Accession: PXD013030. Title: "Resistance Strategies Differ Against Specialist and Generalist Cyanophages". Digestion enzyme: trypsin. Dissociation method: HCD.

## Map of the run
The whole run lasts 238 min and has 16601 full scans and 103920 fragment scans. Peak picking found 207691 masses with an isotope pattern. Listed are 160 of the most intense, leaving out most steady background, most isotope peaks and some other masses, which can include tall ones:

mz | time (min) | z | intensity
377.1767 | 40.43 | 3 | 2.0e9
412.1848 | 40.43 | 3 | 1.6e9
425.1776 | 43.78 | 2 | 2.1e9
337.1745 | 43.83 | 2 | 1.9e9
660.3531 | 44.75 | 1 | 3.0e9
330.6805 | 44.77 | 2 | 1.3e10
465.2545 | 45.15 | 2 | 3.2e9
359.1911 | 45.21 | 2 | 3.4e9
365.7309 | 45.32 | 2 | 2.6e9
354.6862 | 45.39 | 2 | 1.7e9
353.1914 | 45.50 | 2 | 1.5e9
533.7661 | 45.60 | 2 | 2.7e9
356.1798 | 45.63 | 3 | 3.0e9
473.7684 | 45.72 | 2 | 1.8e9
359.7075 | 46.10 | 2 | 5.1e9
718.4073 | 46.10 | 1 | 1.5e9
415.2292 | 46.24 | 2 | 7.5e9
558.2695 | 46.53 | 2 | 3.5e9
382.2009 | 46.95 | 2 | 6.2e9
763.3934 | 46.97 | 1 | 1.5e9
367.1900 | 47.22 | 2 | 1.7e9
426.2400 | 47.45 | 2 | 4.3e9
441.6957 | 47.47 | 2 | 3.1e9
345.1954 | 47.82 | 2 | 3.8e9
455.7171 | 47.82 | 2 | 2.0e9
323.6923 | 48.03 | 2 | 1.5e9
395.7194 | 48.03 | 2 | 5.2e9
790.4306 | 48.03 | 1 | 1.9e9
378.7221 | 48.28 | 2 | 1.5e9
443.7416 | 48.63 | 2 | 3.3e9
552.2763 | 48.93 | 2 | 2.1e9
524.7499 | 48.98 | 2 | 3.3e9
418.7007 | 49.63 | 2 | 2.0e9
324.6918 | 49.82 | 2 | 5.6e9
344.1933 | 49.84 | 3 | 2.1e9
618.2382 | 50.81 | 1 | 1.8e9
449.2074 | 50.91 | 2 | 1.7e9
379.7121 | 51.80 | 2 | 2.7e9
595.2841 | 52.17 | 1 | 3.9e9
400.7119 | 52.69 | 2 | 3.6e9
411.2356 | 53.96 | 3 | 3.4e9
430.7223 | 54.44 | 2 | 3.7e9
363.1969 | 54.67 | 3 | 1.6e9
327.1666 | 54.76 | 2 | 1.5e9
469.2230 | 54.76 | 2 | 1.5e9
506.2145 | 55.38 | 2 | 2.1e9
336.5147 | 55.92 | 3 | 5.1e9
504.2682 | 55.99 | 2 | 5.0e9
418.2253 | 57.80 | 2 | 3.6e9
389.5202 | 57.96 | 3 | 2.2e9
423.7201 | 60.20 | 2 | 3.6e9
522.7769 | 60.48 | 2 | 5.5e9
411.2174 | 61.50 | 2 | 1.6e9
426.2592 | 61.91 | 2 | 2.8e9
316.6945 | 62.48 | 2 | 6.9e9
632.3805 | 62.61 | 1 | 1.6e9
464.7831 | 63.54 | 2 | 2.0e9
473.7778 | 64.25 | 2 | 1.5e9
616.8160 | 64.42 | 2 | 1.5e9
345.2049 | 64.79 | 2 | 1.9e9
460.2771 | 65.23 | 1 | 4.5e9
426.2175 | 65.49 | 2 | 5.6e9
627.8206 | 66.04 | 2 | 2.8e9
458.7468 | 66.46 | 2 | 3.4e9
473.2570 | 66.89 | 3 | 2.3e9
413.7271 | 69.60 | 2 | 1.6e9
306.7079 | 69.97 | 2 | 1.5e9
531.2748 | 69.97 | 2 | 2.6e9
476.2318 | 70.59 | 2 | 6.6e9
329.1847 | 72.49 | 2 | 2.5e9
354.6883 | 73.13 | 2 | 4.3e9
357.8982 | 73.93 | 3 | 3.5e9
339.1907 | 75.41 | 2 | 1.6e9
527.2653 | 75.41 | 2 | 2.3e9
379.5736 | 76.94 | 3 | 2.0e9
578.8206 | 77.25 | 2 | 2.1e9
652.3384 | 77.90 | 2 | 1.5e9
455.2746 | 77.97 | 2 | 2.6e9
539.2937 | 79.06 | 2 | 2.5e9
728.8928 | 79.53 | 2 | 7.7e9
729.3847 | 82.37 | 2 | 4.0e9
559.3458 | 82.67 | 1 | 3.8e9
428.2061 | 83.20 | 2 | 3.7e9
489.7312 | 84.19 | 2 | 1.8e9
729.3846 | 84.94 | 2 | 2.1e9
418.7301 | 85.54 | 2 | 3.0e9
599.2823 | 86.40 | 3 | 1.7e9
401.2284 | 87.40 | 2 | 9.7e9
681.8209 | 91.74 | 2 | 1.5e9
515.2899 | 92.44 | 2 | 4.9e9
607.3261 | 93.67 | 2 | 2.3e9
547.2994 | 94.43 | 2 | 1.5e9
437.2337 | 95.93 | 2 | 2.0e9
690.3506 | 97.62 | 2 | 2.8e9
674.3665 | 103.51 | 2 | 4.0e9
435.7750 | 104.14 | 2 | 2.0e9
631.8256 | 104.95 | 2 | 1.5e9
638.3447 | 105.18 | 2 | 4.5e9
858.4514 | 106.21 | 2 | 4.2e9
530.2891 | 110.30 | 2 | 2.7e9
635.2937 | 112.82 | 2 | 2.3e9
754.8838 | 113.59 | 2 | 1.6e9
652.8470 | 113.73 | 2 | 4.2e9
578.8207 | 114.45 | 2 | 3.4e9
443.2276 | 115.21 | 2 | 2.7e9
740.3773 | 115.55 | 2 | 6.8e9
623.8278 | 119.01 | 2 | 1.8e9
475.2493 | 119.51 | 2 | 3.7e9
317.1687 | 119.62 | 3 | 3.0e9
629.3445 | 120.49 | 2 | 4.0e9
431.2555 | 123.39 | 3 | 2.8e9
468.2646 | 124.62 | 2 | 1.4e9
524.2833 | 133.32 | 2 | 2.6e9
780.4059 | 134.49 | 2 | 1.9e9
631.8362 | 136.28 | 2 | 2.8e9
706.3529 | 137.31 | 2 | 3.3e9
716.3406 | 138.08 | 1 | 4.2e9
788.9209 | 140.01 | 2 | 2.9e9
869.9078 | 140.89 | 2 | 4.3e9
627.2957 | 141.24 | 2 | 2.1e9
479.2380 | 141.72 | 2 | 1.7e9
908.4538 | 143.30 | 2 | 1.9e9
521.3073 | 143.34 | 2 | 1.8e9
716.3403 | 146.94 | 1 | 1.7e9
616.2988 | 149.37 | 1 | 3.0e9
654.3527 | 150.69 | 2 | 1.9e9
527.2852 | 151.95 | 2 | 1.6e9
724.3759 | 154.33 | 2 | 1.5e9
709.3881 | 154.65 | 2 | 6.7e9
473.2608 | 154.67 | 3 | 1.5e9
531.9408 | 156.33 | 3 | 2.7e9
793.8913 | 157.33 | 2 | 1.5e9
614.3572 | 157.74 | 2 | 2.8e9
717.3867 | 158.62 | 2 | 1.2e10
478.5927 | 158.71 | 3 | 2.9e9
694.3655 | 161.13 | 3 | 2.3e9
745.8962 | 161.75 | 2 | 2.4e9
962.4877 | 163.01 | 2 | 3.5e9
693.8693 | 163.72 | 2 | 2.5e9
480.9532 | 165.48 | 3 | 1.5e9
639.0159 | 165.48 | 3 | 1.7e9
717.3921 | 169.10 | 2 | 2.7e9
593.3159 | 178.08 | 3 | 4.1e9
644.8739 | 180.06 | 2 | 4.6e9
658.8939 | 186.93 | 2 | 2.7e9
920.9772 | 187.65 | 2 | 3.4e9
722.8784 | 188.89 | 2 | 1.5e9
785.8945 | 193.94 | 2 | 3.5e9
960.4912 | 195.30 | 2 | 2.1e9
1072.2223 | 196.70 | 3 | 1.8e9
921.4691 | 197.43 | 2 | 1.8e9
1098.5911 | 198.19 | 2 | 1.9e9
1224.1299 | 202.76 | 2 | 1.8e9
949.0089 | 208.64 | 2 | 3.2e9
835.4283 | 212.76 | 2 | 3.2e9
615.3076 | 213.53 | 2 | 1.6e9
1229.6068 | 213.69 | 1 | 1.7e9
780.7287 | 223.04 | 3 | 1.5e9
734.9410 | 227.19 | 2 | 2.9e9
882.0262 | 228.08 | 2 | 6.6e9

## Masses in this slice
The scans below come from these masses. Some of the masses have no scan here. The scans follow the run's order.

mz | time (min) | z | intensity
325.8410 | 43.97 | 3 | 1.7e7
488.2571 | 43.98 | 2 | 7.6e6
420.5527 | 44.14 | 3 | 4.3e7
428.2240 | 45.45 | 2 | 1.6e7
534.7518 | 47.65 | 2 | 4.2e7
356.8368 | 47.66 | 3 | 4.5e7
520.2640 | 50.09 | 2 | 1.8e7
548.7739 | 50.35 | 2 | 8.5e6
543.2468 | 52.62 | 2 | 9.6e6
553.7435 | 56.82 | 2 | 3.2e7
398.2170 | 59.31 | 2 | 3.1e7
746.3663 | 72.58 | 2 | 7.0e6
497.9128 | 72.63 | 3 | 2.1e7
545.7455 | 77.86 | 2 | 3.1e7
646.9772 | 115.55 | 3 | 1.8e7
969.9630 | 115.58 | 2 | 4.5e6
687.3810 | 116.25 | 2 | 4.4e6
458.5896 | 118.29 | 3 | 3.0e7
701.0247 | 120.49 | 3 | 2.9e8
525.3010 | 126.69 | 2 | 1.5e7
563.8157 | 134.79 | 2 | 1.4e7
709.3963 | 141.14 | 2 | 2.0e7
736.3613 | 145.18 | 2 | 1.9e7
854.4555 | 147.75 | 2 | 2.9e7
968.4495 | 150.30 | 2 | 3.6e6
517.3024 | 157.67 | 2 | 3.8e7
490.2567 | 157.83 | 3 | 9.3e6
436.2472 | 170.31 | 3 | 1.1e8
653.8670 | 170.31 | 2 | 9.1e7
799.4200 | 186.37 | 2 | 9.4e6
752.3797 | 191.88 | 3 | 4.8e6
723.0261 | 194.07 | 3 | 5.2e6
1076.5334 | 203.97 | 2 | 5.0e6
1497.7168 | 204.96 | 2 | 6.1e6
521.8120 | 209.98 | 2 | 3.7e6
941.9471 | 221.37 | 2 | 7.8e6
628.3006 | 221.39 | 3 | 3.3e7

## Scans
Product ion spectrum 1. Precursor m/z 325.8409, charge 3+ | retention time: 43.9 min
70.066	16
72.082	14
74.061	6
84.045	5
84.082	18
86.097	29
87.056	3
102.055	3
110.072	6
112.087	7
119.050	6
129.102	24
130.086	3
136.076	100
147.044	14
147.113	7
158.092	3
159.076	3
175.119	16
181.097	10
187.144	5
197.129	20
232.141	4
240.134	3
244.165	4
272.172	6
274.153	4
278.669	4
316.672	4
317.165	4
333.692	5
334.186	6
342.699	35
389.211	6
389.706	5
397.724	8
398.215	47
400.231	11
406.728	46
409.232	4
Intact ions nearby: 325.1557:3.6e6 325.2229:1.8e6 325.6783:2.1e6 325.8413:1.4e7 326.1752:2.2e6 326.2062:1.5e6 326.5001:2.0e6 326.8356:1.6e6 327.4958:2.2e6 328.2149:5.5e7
Best candidate: YQQRPQR
Probability: 90%
Identified fragments:
m/z 175.119: y1
m/z 400.231: y3
m/z 278.669: y4 2+
m/z 342.699: y5 2+
m/z 406.728: y6 2+
m/z 158.092: y1-NH3
m/z 334.186: y5-NH3 2+
m/z 398.215: y6-NH3 2+
m/z 70.066: imm. P
m/z 84.045: imm. Q-NH3
m/z 112.087: imm. R-NH3
m/z 136.076: imm. Y

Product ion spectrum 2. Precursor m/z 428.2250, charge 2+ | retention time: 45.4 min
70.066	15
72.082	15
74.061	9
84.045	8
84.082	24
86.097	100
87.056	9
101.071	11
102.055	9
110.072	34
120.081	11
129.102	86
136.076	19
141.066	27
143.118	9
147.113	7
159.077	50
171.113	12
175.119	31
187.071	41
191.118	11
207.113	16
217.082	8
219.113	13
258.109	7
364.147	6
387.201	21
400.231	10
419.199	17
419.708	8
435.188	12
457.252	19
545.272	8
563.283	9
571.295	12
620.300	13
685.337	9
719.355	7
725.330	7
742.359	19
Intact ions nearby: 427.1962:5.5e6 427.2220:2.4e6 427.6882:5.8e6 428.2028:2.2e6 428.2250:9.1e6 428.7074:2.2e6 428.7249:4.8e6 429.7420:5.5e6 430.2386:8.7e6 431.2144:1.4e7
Best candidate: LGNNGPQR
Probability: 99%
Identified fragments:
m/z 175.119: y1
m/z 400.231: y3
m/z 457.252: y4
m/z 571.295: y5
m/z 685.337: y6
m/z 742.359: y7
m/z 171.113: b2
m/z 725.330: y7-NH3
m/z 143.118: a2
m/z 419.708: precursor-NH3 2+
m/z 70.066: imm. P
m/z 84.045: imm. Q-NH3
m/z 86.097: imm. L/I
m/z 87.056: imm. N
m/z 101.071: imm. Q

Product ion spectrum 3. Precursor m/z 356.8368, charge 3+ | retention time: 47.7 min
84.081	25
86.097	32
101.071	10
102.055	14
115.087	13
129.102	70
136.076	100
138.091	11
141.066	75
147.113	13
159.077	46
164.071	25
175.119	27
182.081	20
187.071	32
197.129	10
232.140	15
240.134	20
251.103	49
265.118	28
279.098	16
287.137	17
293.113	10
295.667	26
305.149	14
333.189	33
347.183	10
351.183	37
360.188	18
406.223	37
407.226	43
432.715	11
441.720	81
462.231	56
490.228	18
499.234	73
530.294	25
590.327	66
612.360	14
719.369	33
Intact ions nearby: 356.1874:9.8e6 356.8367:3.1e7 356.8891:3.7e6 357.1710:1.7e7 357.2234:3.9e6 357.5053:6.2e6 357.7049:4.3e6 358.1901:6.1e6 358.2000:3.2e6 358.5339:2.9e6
Best candidate: ADYEKETGR
Probability: 99%
Identified fragments:
m/z 175.119: y1
m/z 232.140: y2
m/z 333.189: y3
m/z 462.231: y4
m/z 590.327: y5
m/z 295.667: y5 2+
m/z 719.369: y6
m/z 360.188: y6 2+
m/z 441.720: y7 2+
m/z 499.234: y8 2+
m/z 187.071: b2
m/z 351.183: y6-H2O 2+
m/z 432.715: y7-H2O 2+
m/z 490.228: y8-H2O 2+
m/z 159.077: a2
m/z 251.103: DY-CO internal
m/z 265.118: YE-CO internal
m/z 279.098: DY internal
m/z 293.113: YE internal
m/z 84.081: imm. K-NH3
m/z 102.055: imm. E
m/z 136.076: imm. Y

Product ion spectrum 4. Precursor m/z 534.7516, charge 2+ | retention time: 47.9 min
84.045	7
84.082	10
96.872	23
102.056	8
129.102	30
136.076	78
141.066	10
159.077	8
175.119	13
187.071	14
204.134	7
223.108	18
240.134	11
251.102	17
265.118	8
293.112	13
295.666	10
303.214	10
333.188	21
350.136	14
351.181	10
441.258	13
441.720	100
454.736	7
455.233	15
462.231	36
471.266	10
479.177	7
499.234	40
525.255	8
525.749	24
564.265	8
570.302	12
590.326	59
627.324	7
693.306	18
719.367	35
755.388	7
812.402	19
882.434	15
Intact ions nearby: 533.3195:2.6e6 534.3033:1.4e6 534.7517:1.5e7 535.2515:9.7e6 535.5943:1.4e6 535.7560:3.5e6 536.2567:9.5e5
The same neutral mass as scan 3, in a different charge state and at about the same time. The peaks in common include that scan's y1, y3, y4, y5, y5 2+, y6, y7 2+ and y8 2+.
Best candidate: ADYEKETGR
Probability: 99%
Identified fragments:
m/z 175.119: y1
m/z 333.188: y3
m/z 462.231: y4
m/z 590.326: y5
m/z 295.666: y5 2+
m/z 719.367: y6
m/z 882.434: y7
m/z 441.720: y7 2+
m/z 499.234: y8 2+
m/z 187.071: b2
m/z 350.136: b3
m/z 479.177: b4
m/z 223.108: y4-NH3 2+
m/z 351.181: y6-H2O 2+
m/z 159.077: a2
m/z 525.749: precursor-H2O 2+
m/z 265.118: YE-CO internal
m/z 293.112: YE internal
m/z 84.045: imm. E-H2O
m/z 84.082: imm. K-NH3
m/z 102.056: imm. E
m/z 136.076: imm. Y

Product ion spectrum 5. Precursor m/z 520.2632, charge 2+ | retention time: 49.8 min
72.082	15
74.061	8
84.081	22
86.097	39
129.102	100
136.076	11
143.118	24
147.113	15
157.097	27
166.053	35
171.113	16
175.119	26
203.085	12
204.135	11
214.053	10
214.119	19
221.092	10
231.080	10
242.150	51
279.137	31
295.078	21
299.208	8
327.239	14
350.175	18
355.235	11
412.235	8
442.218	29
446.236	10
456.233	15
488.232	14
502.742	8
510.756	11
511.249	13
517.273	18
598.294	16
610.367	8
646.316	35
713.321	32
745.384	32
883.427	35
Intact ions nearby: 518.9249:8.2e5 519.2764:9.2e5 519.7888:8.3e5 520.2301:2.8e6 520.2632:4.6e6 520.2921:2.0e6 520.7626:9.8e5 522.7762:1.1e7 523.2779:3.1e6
Best candidate: GVGLDGEHQK
Probability: 99%
Identified fragments:
m/z 147.113: y1
m/z 412.235: y3
m/z 598.294: y5
m/z 713.321: y6
m/z 883.427: y8
m/z 442.218: y8 2+
m/z 157.097: b2
m/z 214.119: b3
m/z 129.102: a2
m/z 143.118: GL-CO internal
m/z 171.113: GL internal
m/z 72.082: imm. V
m/z 84.081: imm. K-NH3
m/z 86.097: imm. L/I
Looks chimeric with: M(+15.99)M(+15.99)VEAAAER [z=2] - y1 175.119, b2 295.078, y4 446.236, y5 517.273, y6 646.316, y7 745.384

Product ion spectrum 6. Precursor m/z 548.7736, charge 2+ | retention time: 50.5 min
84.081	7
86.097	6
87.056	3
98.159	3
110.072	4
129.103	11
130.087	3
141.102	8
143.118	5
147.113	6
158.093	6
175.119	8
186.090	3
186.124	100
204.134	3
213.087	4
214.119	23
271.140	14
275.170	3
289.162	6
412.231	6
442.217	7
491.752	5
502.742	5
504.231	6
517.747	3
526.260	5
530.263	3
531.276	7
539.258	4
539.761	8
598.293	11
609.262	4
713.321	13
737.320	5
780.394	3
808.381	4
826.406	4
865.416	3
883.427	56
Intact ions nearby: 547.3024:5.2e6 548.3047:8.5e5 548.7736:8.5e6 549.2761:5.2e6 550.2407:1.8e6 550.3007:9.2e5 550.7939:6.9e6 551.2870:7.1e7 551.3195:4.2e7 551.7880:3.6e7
Against scan 5, this peptide measures about 57.02 Da heavier. The peaks in common include that scan's y1, y3, y5, y6, y8 and y8 2+. Shifted by that mass: scan 5's b2 to 214.119, b3 to 271.140.
Best candidate: (+57.02)-GVGLDGEHQK
Probability: 80%
Identified fragments:
m/z 147.113: y1
m/z 275.170: y2
m/z 412.231: y3
m/z 598.293: y5
m/z 713.321: y6
m/z 826.406: y7
m/z 883.427: y8
m/z 442.217: y8 2+
m/z 491.752: y9 2+
m/z 214.119: b2
m/z 271.140: b3
m/z 129.103: y1-H2O
m/z 130.087: y1-NH3
m/z 865.416: y8-H2O
m/z 87.056: a1
m/z 186.124: a2
m/z 84.081: imm. K-NH3
m/z 86.097: imm. L/I
m/z 110.072: imm. H

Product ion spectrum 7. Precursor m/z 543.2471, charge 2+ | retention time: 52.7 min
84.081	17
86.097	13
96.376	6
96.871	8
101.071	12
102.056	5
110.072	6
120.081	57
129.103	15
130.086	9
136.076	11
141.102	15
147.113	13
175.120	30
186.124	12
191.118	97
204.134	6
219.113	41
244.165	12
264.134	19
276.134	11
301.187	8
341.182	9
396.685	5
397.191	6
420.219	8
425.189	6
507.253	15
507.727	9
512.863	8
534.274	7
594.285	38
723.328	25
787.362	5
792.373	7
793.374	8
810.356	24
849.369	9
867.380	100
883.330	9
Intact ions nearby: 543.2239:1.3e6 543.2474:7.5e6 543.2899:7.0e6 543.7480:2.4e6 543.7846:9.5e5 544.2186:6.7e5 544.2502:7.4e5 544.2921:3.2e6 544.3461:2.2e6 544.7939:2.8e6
Best candidate: AFGSESSTSGR
Probability: 99%
Identified fragments:
m/z 175.120: y1
m/z 420.219: y4
m/z 507.253: y5
m/z 594.285: y6
m/z 723.328: y7
m/z 810.356: y8
m/z 867.380: y9
m/z 507.727: y10 2+
m/z 219.113: b2
m/z 276.134: b3
m/z 849.369: y9-H2O
m/z 425.189: y9-H2O 2+
m/z 191.118: a2
m/z 102.056: imm. E
m/z 120.081: imm. F

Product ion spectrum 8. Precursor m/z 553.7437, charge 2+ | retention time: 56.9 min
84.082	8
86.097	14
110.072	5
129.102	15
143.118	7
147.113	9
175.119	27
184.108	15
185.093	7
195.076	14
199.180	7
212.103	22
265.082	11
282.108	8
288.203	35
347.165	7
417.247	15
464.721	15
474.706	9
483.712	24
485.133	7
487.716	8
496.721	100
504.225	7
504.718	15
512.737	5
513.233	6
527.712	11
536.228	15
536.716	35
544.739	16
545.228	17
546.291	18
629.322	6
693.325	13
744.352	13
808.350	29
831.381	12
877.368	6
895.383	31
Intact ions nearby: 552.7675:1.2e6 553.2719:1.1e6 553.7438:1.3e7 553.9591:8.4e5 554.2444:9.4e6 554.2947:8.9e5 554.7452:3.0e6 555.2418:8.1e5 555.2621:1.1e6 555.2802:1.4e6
Best candidate: NPSDM(+15.99)EEIR
Probability: 99%
Identified fragments:
m/z 175.119: y1
m/z 288.203: y2
m/z 417.247: y3
m/z 546.291: y4
m/z 693.325: y5
m/z 347.165: y5 2+
m/z 808.350: y6
m/z 895.383: y7
m/z 496.721: y8 2+
m/z 212.103: b2
m/z 629.322: y5-CH4SO
m/z 744.352: y6-CH4SO
m/z 831.381: y7-CH4SO
m/z 877.368: y7-H2O
m/z 464.721: y8-CH4SO 2+
m/z 487.716: y8-H2O 2+
m/z 195.076: b2-NH3
m/z 282.108: b3-NH3
m/z 184.108: a2
m/z 544.739: precursor-H2O 2+
m/z 545.228: precursor-NH3 2+
m/z 185.093: PS internal
m/z 86.097: imm. L/I

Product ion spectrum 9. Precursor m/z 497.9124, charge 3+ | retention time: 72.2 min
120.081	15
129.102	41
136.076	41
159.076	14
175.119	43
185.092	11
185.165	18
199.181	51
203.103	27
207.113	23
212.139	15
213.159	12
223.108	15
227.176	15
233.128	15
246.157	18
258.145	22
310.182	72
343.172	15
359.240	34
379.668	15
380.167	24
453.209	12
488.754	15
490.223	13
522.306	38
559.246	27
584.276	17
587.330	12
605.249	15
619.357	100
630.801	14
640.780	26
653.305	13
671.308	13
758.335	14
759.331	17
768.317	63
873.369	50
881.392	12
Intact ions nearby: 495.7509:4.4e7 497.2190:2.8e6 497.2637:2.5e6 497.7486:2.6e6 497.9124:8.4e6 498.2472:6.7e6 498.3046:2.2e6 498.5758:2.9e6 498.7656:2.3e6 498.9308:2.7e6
Best candidate: GERPSGSSDPYALR
Probability: 99%
Identified fragments:
m/z 175.119: y1
m/z 359.240: y3
m/z 522.306: y4
m/z 619.357: y5
m/z 310.182: y5 2+
m/z 343.172: b3
m/z 584.276: b6
m/z 671.308: b7
m/z 758.335: b8
m/z 873.369: b9
m/z 653.305: b7-H2O
m/z 159.076: a2
m/z 185.092: PS internal
m/z 136.076: imm. Y

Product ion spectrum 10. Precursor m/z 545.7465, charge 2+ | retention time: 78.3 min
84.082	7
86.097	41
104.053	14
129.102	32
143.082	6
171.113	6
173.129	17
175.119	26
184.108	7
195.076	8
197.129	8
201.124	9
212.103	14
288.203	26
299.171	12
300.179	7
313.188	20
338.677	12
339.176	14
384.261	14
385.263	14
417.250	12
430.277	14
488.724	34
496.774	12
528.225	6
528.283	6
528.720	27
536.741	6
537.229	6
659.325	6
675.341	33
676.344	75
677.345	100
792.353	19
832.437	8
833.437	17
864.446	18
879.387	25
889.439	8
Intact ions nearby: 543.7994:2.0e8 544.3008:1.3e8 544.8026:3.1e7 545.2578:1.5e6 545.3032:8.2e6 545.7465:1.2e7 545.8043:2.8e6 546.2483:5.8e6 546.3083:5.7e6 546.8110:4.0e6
Against scan 8, this peptide measures about 15.99 Da lighter. The peaks in common include that scan's b2, y1, y2 and y3. Shifted by that mass, divided by the ion's charge: scan 8's y6 to 792.353, y7 to 879.387, y8 2+ to 488.724.
Best candidate: NPSDMEEIR
Probability: 99%
Identified fragments:
m/z 175.119: y1
m/z 288.203: y2
m/z 417.250: y3
m/z 792.353: y6
m/z 879.387: y7
m/z 488.724: y8 2+
m/z 212.103: b2
m/z 528.283: y4-H2O
m/z 659.325: y5-H2O
m/z 195.076: b2-NH3
m/z 184.108: a2
m/z 536.741: precursor-H2O 2+
m/z 537.229: precursor-NH3 2+
m/z 86.097: imm. L/I
m/z 104.053: imm. M

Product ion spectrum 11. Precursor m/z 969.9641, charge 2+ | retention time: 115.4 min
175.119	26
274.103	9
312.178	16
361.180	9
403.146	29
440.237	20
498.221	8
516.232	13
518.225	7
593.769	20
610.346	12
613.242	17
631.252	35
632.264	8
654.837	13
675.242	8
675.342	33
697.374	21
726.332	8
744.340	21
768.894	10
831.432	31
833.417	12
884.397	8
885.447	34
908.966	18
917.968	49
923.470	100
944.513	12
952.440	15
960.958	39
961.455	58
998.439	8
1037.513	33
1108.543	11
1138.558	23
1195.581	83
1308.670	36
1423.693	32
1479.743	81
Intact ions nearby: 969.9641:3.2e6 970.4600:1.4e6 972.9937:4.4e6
Best candidate: SGEELDLGTNPESGIQHR
Probability: 99%
Identified fragments:
m/z 175.119: y1
m/z 312.178: y2
m/z 440.237: y3
m/z 610.346: y5
m/z 697.374: y6
m/z 923.470: y8
m/z 1037.513: y9
m/z 1138.558: y10
m/z 1195.581: y11
m/z 1308.670: y12
m/z 654.837: y12 2+
m/z 1423.693: y13
m/z 768.894: y14 2+
m/z 833.417: y15 2+
m/z 274.103: b3
m/z 403.146: b4
m/z 516.232: b5
m/z 631.252: b6
m/z 744.340: b7
m/z 498.221: b5-H2O
m/z 613.242: b6-H2O
m/z 726.332: b7-H2O
m/z 884.397: b9-H2O
m/z 998.439: b10-H2O
m/z 960.958: precursor-H2O 2+
m/z 961.455: precursor-NH3 2+

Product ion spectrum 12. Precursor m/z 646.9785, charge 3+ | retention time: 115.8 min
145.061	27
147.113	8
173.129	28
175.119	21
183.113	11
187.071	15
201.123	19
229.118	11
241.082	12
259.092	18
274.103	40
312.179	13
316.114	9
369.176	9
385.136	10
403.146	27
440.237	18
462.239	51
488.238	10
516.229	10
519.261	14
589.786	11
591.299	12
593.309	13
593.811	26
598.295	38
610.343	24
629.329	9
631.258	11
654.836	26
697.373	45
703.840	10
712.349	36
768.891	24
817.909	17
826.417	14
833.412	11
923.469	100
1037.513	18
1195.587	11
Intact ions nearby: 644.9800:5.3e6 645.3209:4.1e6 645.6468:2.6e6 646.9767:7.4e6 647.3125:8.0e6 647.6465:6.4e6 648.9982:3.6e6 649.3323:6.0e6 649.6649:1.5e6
Same neutral mass as scan 11, at another charge and at about the same time. Shared peaks include scan 11's y5, y6, y8, y9, y11, y12 2+, y14 2+ and y15 2+.
Best candidate: SGEELDLGTNPESGIQHR
Probability: 99%
Identified fragments:
m/z 175.119: y1
m/z 312.179: y2
m/z 440.237: y3
m/z 610.343: y5
m/z 697.373: y6
m/z 826.417: y7
m/z 923.469: y8
m/z 462.239: y8 2+
m/z 1037.513: y9
m/z 519.261: y9 2+
m/z 1195.587: y11
m/z 598.295: y11 2+
m/z 654.836: y12 2+
m/z 712.349: y13 2+
m/z 768.891: y14 2+
m/z 833.412: y15 2+
m/z 145.061: b2
m/z 274.103: b3
m/z 403.146: b4
m/z 516.229: b5
m/z 631.258: b6
m/z 589.786: y11-NH3 2+
m/z 703.840: y13-NH3 2+
m/z 385.136: b4-H2O
m/z 488.238: a5
m/z 187.071: GE internal
m/z 201.123: LD-CO internal
m/z 229.118: LD internal
m/z 241.082: EE-H2O internal
m/z 259.092: EE internal
m/z 316.114: GEE internal

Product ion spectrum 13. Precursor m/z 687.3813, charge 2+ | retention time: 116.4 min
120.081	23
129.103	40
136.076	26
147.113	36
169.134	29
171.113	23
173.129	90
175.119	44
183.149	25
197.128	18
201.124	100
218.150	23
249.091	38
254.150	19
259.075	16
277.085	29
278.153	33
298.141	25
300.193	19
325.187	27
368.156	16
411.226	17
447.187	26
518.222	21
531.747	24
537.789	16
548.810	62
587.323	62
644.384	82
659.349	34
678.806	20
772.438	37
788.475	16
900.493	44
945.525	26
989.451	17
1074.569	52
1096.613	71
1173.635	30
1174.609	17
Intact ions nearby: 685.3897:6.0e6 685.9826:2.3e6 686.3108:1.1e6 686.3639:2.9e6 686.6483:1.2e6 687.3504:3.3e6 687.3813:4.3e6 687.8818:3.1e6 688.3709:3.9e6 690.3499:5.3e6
Best candidate: SLVEEDKLELAK
Probability: 90%
Identified fragments:
m/z 147.113: y1
m/z 218.150: y2
m/z 945.525: y8
m/z 1074.569: y9
m/z 537.789: y9 2+
m/z 1173.635: y10
m/z 587.323: y10 2+
m/z 201.124: b2
m/z 300.193: b3
m/z 129.103: y1-H2O
m/z 411.226: b4-H2O
m/z 173.129: a2

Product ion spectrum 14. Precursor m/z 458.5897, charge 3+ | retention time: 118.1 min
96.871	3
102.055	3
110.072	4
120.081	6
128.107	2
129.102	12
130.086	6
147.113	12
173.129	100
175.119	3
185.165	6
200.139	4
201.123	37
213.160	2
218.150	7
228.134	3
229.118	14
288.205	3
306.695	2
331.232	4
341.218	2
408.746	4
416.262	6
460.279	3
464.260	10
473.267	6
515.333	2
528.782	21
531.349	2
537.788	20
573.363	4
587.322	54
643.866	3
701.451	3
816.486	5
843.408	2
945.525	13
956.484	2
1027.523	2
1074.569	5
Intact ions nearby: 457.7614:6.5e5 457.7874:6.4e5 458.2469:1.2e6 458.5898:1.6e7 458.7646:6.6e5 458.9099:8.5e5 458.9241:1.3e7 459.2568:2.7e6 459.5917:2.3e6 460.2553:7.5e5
Same neutral mass as scan 13, at another charge, but 2 min later. Recurring here: scan 13's b2, y1, y2, y8, y9, y9 2+ and y10 2+.
Best candidate: SLVEEDKLELAK
Probability: 99%
Identified fragments:
m/z 147.113: y1
m/z 218.150: y2
m/z 331.232: y3
m/z 460.279: y4
m/z 573.363: y5
m/z 701.451: y6
m/z 816.486: y7
m/z 408.746: y7 2+
m/z 945.525: y8
m/z 473.267: y8 2+
m/z 1074.569: y9
m/z 537.788: y9 2+
m/z 587.322: y10 2+
m/z 643.866: y11 2+
m/z 201.123: b2
m/z 129.102: y1-H2O
m/z 130.086: y1-NH3
m/z 200.139: y2-H2O
m/z 464.260: y8-H2O 2+
m/z 528.782: y9-H2O 2+
m/z 173.129: a2
m/z 185.165: LV-CO internal
m/z 213.160: LV internal
m/z 229.118: VE internal
m/z 102.055: imm. E

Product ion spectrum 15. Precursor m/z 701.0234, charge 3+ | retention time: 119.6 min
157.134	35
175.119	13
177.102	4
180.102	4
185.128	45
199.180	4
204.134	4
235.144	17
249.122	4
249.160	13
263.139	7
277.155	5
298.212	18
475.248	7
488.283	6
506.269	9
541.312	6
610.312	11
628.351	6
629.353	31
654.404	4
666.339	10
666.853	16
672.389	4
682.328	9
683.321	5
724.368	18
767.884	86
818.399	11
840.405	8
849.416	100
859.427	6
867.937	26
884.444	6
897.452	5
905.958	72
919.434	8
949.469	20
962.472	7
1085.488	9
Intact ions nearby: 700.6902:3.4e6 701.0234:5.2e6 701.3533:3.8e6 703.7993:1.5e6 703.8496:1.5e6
Best candidate: no confident match

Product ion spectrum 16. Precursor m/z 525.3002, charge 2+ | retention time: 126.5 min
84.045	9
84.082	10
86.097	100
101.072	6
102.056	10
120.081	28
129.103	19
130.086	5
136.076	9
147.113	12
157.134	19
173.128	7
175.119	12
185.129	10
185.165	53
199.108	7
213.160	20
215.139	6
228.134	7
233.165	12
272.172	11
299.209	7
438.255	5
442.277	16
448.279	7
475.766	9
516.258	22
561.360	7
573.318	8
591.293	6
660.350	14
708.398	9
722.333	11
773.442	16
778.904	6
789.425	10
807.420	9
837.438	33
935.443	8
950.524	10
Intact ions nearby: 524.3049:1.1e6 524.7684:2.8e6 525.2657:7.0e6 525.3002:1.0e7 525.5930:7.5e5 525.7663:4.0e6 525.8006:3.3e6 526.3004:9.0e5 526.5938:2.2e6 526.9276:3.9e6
Best candidate: VLEM(+15.99)LTSLK
Probability: 99%
Identified fragments:
m/z 147.113: y1
m/z 448.279: y4
m/z 561.360: y5
m/z 708.398: y6
m/z 837.438: y7
m/z 950.524: y8
m/z 475.766: y8 2+
m/z 213.160: b2
m/z 129.103: y1-H2O
m/z 130.086: y1-NH3
m/z 773.442: y7-CH4SO
m/z 185.165: a2
m/z 215.139: LT internal
m/z 84.045: imm. E-H2O
m/z 84.082: imm. K-NH3
m/z 86.097: imm. L/I
m/z 102.056: imm. E

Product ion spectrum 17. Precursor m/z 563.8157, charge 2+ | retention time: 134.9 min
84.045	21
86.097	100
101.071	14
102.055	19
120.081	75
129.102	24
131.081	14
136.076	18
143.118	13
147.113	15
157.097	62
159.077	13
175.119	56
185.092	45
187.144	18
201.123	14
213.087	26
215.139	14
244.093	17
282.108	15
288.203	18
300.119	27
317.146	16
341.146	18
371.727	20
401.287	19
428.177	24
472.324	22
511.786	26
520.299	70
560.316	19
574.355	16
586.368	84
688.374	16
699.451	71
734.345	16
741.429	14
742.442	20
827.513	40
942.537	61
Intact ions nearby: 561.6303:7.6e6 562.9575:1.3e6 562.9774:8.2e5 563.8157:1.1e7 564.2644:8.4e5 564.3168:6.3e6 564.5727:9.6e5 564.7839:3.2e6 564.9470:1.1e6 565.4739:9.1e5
Best candidate: SPDQLNALIR
Probability: 99%
Identified fragments:
m/z 175.119: y1
m/z 288.203: y2
m/z 401.287: y3
m/z 472.324: y4
m/z 586.368: y5
m/z 699.451: y6
m/z 827.513: y7
m/z 942.537: y8
m/z 520.299: y9 2+
m/z 185.092: b2
m/z 300.119: b3
m/z 428.177: b4
m/z 511.786: y9-NH3 2+
m/z 282.108: b3-H2O
m/z 157.097: a2
m/z 213.087: PD internal
m/z 244.093: DQ internal
m/z 341.146: PDQ internal
m/z 84.045: imm. Q-NH3
m/z 86.097: imm. L/I
m/z 101.071: imm. Q

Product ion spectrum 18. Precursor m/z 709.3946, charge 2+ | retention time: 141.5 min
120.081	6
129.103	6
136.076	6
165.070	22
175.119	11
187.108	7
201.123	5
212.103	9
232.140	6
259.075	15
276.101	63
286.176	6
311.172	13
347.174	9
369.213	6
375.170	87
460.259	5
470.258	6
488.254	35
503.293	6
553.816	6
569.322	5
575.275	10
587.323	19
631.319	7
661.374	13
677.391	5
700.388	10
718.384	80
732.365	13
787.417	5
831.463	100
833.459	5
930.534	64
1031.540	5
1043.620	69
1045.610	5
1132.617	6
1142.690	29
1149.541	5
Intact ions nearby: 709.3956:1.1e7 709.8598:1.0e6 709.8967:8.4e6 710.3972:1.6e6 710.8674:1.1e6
Best candidate: M(+15.99)QVLVLGGTGTLGR
Probability: 99%
Identified fragments:
m/z 175.119: y1
m/z 232.140: y2
m/z 503.293: y5
m/z 718.384: y8
m/z 831.463: y9
m/z 930.534: y10
m/z 1043.620: y11
m/z 1142.690: y12
m/z 276.101: b2
m/z 375.170: b3
m/z 488.254: b4
m/z 587.323: b5
m/z 212.103: b2-CH4SO
m/z 259.075: b2-NH3
m/z 311.172: b3-CH4SO
m/z 347.174: a3
m/z 460.259: a4
m/z 700.388: precursor-H2O 2+

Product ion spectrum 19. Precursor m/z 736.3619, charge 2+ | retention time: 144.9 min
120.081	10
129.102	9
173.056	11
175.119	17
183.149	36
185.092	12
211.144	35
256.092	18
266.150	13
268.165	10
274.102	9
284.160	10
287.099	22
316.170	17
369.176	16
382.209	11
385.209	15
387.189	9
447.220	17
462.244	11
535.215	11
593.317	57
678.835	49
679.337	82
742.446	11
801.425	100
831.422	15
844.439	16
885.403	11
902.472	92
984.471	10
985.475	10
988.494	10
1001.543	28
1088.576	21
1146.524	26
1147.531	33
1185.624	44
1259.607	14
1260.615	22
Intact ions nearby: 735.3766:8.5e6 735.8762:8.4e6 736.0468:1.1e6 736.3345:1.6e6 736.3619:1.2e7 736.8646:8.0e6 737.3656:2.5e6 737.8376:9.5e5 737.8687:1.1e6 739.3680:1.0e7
Best candidate: DGNPSVTPEITWR
Probability: 99%
Identified fragments:
m/z 175.119: y1
m/z 462.244: y3
m/z 801.425: y6
m/z 902.472: y7
m/z 1001.543: y8
m/z 1088.576: y9
m/z 1185.624: y10
m/z 593.317: y10 2+
m/z 173.056: b2
m/z 287.099: b3
m/z 185.092: PS internal
m/z 266.150: PSV-H2O internal
m/z 284.160: PSV internal
m/z 385.209: PSVT internal

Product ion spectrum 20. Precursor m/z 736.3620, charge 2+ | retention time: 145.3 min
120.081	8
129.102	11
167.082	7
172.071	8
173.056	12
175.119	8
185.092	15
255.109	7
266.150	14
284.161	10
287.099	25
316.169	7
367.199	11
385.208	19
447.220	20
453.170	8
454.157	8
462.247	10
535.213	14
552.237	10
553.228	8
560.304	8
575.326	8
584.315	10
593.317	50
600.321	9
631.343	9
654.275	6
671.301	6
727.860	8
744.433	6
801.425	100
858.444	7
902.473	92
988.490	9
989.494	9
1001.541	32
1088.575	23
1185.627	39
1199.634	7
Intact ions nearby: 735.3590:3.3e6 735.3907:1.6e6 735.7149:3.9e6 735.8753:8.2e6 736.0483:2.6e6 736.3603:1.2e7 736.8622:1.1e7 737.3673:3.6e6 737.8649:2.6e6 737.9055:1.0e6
The same precursor as scan 19 and at about the same time. Shared peaks include that scan's y1, y3, y6, y7, y8, y9, y10 and y10 2+.
Best candidate: DGNPSVTPEITWR
Probability: 99%
Identified fragments:
m/z 175.119: y1
m/z 462.247: y3
m/z 575.326: y4
m/z 801.425: y6
m/z 902.473: y7
m/z 1001.541: y8
m/z 1088.575: y9
m/z 1185.627: y10
m/z 593.317: y10 2+
m/z 173.056: b2
m/z 287.099: b3
m/z 671.301: b7
m/z 584.315: y10-H2O 2+
m/z 453.170: b5-H2O
m/z 454.157: b5-NH3
m/z 552.237: b6-H2O
m/z 553.228: b6-NH3
m/z 654.275: b7-NH3
m/z 167.082: PS-H2O internal
m/z 172.071: GN internal
m/z 185.092: PS internal
m/z 266.150: PSV-H2O internal
m/z 284.161: PSV internal
m/z 385.208: PSVT internal

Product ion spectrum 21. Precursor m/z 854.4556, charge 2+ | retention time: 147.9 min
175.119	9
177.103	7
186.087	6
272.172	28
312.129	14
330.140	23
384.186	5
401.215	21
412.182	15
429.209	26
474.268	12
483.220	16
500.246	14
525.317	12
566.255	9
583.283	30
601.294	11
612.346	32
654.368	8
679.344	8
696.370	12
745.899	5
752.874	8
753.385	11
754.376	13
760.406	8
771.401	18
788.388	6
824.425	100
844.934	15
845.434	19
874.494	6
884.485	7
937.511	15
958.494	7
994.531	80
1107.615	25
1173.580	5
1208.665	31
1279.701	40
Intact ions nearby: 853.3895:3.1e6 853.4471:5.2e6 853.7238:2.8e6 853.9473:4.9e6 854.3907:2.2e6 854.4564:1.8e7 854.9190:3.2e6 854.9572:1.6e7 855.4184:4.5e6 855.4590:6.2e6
Best candidate: (+57.02)-AGSGVATLGLPDSPGVPR
Probability: 65%
Identified fragments:
m/z 175.119: y1
m/z 272.172: y2
m/z 525.317: y5
m/z 612.346: y6
m/z 824.425: y8
m/z 937.511: y9
m/z 994.531: y10
m/z 1107.615: y11
m/z 1208.665: y12
m/z 1279.701: y13
m/z 186.087: b2
m/z 330.140: b4
m/z 429.209: b5
m/z 500.246: b6
m/z 601.294: b7
m/z 771.401: b9
m/z 884.485: b10
m/z 312.129: b4-H2O
m/z 583.283: b7-H2O
m/z 696.370: b8-H2O
m/z 753.385: b9-H2O
m/z 401.215: a5

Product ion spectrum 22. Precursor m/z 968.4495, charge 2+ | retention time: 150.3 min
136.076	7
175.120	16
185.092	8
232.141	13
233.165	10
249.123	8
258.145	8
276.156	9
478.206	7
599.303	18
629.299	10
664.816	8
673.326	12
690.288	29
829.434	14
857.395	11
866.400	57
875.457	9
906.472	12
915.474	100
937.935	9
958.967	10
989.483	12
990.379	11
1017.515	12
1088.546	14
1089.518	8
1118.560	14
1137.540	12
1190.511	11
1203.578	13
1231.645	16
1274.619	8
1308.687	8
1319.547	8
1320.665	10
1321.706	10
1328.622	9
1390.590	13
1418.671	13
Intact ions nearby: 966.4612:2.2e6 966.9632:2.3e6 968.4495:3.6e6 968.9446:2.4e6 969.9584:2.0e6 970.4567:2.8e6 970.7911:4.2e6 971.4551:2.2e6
Best candidate: GFPSEGSADASAQEQLWR
Probability: 90%
Identified fragments:
m/z 175.120: y1
m/z 1017.515: y8
m/z 1088.546: y9
m/z 1203.578: y10
m/z 1274.619: y11
m/z 1418.671: y13
m/z 866.400: y16 2+
m/z 629.299: y11-NH3 2+
m/z 857.395: y16-H2O 2+

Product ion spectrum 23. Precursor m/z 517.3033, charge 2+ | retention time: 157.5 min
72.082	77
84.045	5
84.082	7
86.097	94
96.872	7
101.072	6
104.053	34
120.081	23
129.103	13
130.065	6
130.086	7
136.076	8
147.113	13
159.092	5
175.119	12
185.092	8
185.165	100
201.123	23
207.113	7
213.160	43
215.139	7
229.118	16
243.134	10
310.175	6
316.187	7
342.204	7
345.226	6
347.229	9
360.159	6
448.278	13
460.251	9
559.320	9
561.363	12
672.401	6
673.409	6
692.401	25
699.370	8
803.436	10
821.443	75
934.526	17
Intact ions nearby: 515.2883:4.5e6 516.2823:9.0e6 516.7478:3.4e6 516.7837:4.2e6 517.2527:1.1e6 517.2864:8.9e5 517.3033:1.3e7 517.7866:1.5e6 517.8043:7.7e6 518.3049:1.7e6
Relative to scan 16, the neutral mass is about 15.99 Da lighter. Recurring here: that scan's b2, y1, y4 and y5. Shifted by that mass: that scan's y6 to 692.401, y7 to 821.443, y8 to 934.526.
Best candidate: VLEMLTSLK
Probability: 99%
Identified fragments:
m/z 147.113: y1
m/z 347.229: y3
m/z 448.278: y4
m/z 561.363: y5
m/z 692.401: y6
m/z 821.443: y7
m/z 934.526: y8
m/z 213.160: b2
m/z 342.204: b3
m/z 129.103: y1-H2O
m/z 130.086: y1-NH3
m/z 803.436: y7-H2O
m/z 185.165: a2
m/z 201.123: SL internal
m/z 215.139: LT internal
m/z 243.134: LE internal
m/z 72.082: imm. V
m/z 84.045: imm. E-H2O
m/z 84.082: imm. K-NH3
m/z 86.097: imm. L/I
m/z 104.053: imm. M

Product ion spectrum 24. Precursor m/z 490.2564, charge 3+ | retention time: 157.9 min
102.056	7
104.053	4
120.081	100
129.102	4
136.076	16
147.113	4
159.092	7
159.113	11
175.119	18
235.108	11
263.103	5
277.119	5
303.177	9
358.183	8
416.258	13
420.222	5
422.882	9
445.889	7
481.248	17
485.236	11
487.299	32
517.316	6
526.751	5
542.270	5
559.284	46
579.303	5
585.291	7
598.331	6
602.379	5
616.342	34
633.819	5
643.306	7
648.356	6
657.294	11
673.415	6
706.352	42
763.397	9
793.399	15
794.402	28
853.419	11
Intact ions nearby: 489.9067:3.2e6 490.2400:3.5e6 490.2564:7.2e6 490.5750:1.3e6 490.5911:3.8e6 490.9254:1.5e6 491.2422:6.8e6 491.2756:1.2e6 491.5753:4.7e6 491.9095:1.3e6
Best candidate: RISSDFFEALQR
Probability: 99%
Identified fragments:
m/z 175.119: y1
m/z 303.177: y2
m/z 416.258: y3
m/z 487.299: y4
m/z 616.342: y5
m/z 559.284: b5
m/z 706.352: b6
m/z 853.419: b7
m/z 598.331: y5-H2O
m/z 235.108: DF-CO internal
m/z 263.103: DF internal
m/z 277.119: FE internal
m/z 102.056: imm. E
m/z 120.081: imm. F

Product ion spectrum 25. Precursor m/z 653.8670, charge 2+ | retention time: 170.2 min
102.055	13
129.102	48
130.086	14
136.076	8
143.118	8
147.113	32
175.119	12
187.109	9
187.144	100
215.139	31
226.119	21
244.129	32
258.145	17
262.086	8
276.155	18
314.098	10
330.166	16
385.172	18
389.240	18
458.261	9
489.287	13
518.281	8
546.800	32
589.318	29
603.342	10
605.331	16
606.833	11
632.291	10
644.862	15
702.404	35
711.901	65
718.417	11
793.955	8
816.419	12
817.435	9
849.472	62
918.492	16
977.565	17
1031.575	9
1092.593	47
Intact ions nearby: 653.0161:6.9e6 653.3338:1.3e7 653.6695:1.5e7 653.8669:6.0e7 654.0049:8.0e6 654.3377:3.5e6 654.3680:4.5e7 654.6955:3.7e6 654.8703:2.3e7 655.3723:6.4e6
Best candidate: TLDKFIAELEK
Probability: 99%
Identified fragments:
m/z 147.113: y1
m/z 276.155: y2
m/z 389.240: y3
m/z 518.281: y4
m/z 589.318: y5
m/z 702.404: y6
m/z 849.472: y7
m/z 977.565: y8
m/z 489.287: y8 2+
m/z 1092.593: y9
m/z 546.800: y9 2+
m/z 603.342: y10 2+
m/z 215.139: b2
m/z 330.166: b3
m/z 458.261: b4
m/z 605.331: b5
m/z 718.417: b6
m/z 918.492: b8
m/z 1031.575: b9
m/z 129.102: y1-H2O
m/z 130.086: y1-NH3
m/z 258.145: y2-H2O
m/z 187.144: a2
m/z 644.862: precursor-H2O 2+
m/z 244.129: DK internal
m/z 102.055: imm. E

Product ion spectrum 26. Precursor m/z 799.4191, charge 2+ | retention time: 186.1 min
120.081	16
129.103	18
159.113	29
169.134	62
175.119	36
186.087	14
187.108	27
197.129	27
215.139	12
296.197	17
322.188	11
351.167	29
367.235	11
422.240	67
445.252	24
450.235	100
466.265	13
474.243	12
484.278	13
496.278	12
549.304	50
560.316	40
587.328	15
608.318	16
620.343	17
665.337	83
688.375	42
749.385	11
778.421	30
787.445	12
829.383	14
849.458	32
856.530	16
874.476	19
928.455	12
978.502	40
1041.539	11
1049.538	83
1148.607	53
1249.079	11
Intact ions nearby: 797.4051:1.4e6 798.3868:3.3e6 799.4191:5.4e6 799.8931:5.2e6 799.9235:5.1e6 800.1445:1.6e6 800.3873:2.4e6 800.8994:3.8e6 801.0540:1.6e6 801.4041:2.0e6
Best candidate: (-17.03)-QAAPVVAEAIGYGNVR
Probability: 99%
Identified fragments:
m/z 175.119: y1
m/z 445.252: y4
m/z 608.318: y5
m/z 665.337: y6
m/z 778.421: y7
m/z 849.458: y8
m/z 978.502: y9
m/z 1049.538: y10
m/z 1148.607: y11
m/z 351.167: b4
m/z 450.235: b5
m/z 549.304: b6
m/z 620.343: b7
m/z 749.385: b8
m/z 422.240: a5
m/z 169.134: PV-CO internal
m/z 197.129: PV internal
m/z 296.197: PVV internal
m/z 367.235: APVV internal
m/z 496.278: PVVAE internal

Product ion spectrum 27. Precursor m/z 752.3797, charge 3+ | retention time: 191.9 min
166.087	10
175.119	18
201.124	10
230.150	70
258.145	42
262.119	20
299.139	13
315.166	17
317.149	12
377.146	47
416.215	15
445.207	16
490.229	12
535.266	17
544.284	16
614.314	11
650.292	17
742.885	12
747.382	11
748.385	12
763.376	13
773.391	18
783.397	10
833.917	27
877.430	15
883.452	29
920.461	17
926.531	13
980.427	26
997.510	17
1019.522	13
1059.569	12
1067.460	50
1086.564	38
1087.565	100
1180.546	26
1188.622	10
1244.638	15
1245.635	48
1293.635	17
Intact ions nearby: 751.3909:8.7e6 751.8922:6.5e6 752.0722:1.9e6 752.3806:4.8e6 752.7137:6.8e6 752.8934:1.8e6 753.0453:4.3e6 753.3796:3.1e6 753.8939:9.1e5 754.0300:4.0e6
Best candidate: FNDLVTSK(+57.02)LLSGC(+57.02)LDC(+57.02)LSR
Probability: 75%
Identified fragments:
m/z 175.119: y1
m/z 535.266: y4
m/z 650.292: y5
m/z 763.376: y6
m/z 980.427: y8
m/z 1067.460: y9
m/z 1180.546: y10
m/z 1293.635: y11
m/z 783.397: y13 2+
m/z 833.917: y14 2+
m/z 883.452: y15 2+
m/z 997.510: y17 2+
m/z 262.119: b2
m/z 377.146: b3
m/z 490.229: b4
m/z 258.145: LSG internal

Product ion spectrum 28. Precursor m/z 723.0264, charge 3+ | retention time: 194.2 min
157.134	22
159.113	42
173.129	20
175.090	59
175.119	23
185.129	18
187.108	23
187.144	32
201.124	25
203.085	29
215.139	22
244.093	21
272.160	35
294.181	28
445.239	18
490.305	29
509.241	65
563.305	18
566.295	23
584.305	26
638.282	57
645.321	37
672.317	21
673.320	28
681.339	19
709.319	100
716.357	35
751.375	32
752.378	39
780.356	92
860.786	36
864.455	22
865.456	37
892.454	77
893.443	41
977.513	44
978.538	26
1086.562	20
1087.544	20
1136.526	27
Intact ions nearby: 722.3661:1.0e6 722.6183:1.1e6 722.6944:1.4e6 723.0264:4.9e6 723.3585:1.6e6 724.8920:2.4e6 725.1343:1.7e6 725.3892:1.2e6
Best candidate: SVSQTVLDSLGGELAAEGGM(+15.99)TK selected as M+1
Probability: 90%
Identified fragments:
m/z 509.241: y5
m/z 638.282: y6
m/z 709.319: y7
m/z 780.356: y8
m/z 893.443: y9
m/z 1136.526: y12
m/z 187.108: b2
m/z 445.239: y5-CH4SO
m/z 645.321: y7-CH4SO
m/z 716.357: y8-CH4SO
m/z 584.305: b6-H2O
m/z 159.113: a2
m/z 244.093: GGE internal

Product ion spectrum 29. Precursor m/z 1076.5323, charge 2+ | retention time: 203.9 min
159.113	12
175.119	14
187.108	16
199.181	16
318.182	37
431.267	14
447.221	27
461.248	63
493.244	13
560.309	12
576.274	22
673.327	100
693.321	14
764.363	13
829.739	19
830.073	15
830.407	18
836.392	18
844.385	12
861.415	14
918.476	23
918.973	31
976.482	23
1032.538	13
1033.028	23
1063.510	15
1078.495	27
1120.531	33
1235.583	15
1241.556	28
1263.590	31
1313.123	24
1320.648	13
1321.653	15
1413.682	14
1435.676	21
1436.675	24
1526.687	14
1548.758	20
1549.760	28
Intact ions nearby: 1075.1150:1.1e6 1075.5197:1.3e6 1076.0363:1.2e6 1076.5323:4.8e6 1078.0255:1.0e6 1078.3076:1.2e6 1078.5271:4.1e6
Best candidate: SVSQ(+0.98)TVLDSLGGELAAEGGMTK selected as M+1
Probability: 70%
Not ruled out: SVSQTVLDSLGGELAAEGGMTK selected as M+2 (prob. 15%)
Identified fragments, taking the likeliest candidate:
m/z 493.244: y5
m/z 693.321: y7
m/z 764.363: y8
m/z 1063.510: y11
m/z 1120.531: y12
m/z 1320.648: y14
m/z 1435.676: y15
m/z 1548.758: y16
m/z 187.108: b2
m/z 159.113: a2
m/z 1321.653: y14 iso1
m/z 1436.675: y15 iso1
m/z 1549.760: y16 iso1

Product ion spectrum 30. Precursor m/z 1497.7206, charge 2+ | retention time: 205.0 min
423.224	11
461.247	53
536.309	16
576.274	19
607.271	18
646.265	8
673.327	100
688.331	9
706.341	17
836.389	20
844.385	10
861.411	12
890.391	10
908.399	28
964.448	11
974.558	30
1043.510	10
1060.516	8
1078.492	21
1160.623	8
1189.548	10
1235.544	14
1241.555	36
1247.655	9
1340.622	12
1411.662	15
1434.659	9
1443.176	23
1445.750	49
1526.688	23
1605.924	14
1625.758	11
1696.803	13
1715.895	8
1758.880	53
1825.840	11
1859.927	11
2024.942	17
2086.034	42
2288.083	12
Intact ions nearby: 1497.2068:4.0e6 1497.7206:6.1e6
Best candidate: YVASADVSDPETPTDPTSGEPLEVLFEK selected as M+1
Probability: 90%
Identified fragments:
m/z 423.224: y3
m/z 536.309: y4
m/z 974.558: y8
m/z 1160.623: y10
m/z 1247.655: y11
m/z 1445.750: y13
m/z 1758.880: y16
m/z 1859.927: y17
m/z 2086.034: y19
m/z 1043.510: y19 2+
m/z 2288.083: y21
m/z 607.271: b6
m/z 706.341: b7
m/z 908.399: b9
m/z 1235.544: b12
m/z 688.331: b7-H2O
m/z 890.391: b9-H2O

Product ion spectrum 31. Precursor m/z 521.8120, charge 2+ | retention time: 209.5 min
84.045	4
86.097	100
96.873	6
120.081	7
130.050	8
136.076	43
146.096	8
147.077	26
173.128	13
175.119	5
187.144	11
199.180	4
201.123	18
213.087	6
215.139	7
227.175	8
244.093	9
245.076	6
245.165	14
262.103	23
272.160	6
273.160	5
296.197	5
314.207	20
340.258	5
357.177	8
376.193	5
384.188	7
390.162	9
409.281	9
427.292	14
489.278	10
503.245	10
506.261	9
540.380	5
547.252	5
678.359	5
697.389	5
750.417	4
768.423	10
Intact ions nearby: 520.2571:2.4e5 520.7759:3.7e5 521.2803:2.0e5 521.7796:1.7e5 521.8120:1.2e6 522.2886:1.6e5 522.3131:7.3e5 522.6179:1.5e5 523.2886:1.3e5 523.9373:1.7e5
Best candidate: SLILLLGADQ
Probability: 99%
Identified fragments:
m/z 147.077: y1
m/z 262.103: y2
m/z 390.162: y4
m/z 503.245: y5
m/z 201.123: b2
m/z 314.207: b3
m/z 427.292: b4
m/z 540.380: b5
m/z 130.050: y1-NH3
m/z 244.093: y2-H2O
m/z 245.076: y2-NH3
m/z 296.197: b3-H2O
m/z 409.281: b4-H2O
m/z 173.128: a2
m/z 199.180: LI-CO internal
m/z 227.175: LI internal
m/z 340.258: LIL internal
m/z 357.177: LGAD internal
m/z 84.045: imm. Q-NH3
m/z 86.097: imm. L/I

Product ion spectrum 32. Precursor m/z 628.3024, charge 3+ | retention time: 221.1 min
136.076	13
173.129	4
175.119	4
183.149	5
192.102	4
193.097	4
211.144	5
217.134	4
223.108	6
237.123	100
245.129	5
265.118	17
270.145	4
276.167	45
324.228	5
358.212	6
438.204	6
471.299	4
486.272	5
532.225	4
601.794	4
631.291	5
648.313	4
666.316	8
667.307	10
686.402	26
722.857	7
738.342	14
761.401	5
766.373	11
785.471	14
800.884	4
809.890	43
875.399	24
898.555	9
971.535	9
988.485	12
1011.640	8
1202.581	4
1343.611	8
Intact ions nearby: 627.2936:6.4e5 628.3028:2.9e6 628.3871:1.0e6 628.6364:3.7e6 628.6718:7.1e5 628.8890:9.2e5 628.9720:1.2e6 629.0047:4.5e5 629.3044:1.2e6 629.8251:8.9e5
Best candidate: TYSSLEDVIHAFEDTR
Probability: 99%
Identified fragments:
m/z 175.119: y1
m/z 276.167: y2
m/z 667.307: y5
m/z 738.342: y6
m/z 875.399: y7
m/z 438.204: y7 2+
m/z 988.485: y8
m/z 1202.581: y10
m/z 601.794: y10 2+
m/z 666.316: y11 2+
m/z 722.857: y12 2+
m/z 766.373: y13 2+
m/z 809.890: y14 2+
m/z 265.118: b2
m/z 800.884: y14-H2O 2+
m/z 237.123: a2
m/z 136.076: imm. Y

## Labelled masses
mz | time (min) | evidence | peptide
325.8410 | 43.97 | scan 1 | YQQRPQR
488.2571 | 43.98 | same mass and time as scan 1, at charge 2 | YQQRPQR
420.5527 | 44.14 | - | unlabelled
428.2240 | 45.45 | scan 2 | LGNNGPQR
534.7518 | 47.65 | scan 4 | ADYEKETGR
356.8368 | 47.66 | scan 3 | ADYEKETGR
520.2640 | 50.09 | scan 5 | GVGLDGEHQK
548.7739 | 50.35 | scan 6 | (+57.02)-GVGLDGEHQK (uncertain)
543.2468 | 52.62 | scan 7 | AFGSESSTSGR
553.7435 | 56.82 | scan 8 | NPSDM(+15.99)EEIR
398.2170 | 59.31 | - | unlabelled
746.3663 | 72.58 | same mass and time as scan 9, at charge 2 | GERPSGSSDPYALR
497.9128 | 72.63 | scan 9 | GERPSGSSDPYALR
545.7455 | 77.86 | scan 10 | NPSDMEEIR
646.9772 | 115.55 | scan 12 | SGEELDLGTNPESGIQHR
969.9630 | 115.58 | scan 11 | SGEELDLGTNPESGIQHR
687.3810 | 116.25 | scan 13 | SLVEEDKLELAK
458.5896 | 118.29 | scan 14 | SLVEEDKLELAK
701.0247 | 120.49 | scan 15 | unlabelled
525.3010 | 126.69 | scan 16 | VLEM(+15.99)LTSLK
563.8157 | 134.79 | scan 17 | SPDQLNALIR
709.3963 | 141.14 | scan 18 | M(+15.99)QVLVLGGTGTLGR
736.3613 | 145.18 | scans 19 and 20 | DGNPSVTPEITWR
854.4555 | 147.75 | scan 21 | (+57.02)-AGSGVATLGLPDSPGVPR (uncertain)
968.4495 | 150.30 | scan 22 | GFPSEGSADASAQEQLWR
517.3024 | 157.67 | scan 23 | VLEMLTSLK
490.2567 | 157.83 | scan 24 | RISSDFFEALQR
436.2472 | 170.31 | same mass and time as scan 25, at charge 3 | TLDKFIAELEK
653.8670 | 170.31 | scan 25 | TLDKFIAELEK
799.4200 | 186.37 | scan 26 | (-17.03)-QAAPVVAEAIGYGNVR
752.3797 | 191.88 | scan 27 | FNDLVTSK(+57.02)LLSGC(+57.02)LDC(+57.02)LSR (uncertain)
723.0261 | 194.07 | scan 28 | SVSQTVLDSLGGELAAEGGM(+15.99)TK selected as M+1
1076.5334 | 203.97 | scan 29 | SVSQ(+0.98)TVLDSLGGELAAEGGMTK selected as M+1 (uncertain)
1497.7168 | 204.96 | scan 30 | YVASADVSDPETPTDPTSGEPLEVLFEK selected as M+1
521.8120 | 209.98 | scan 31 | SLILLLGADQ
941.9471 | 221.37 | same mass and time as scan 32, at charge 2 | TYSSLEDVIHAFEDTR
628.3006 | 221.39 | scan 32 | TYSSLEDVIHAFEDTR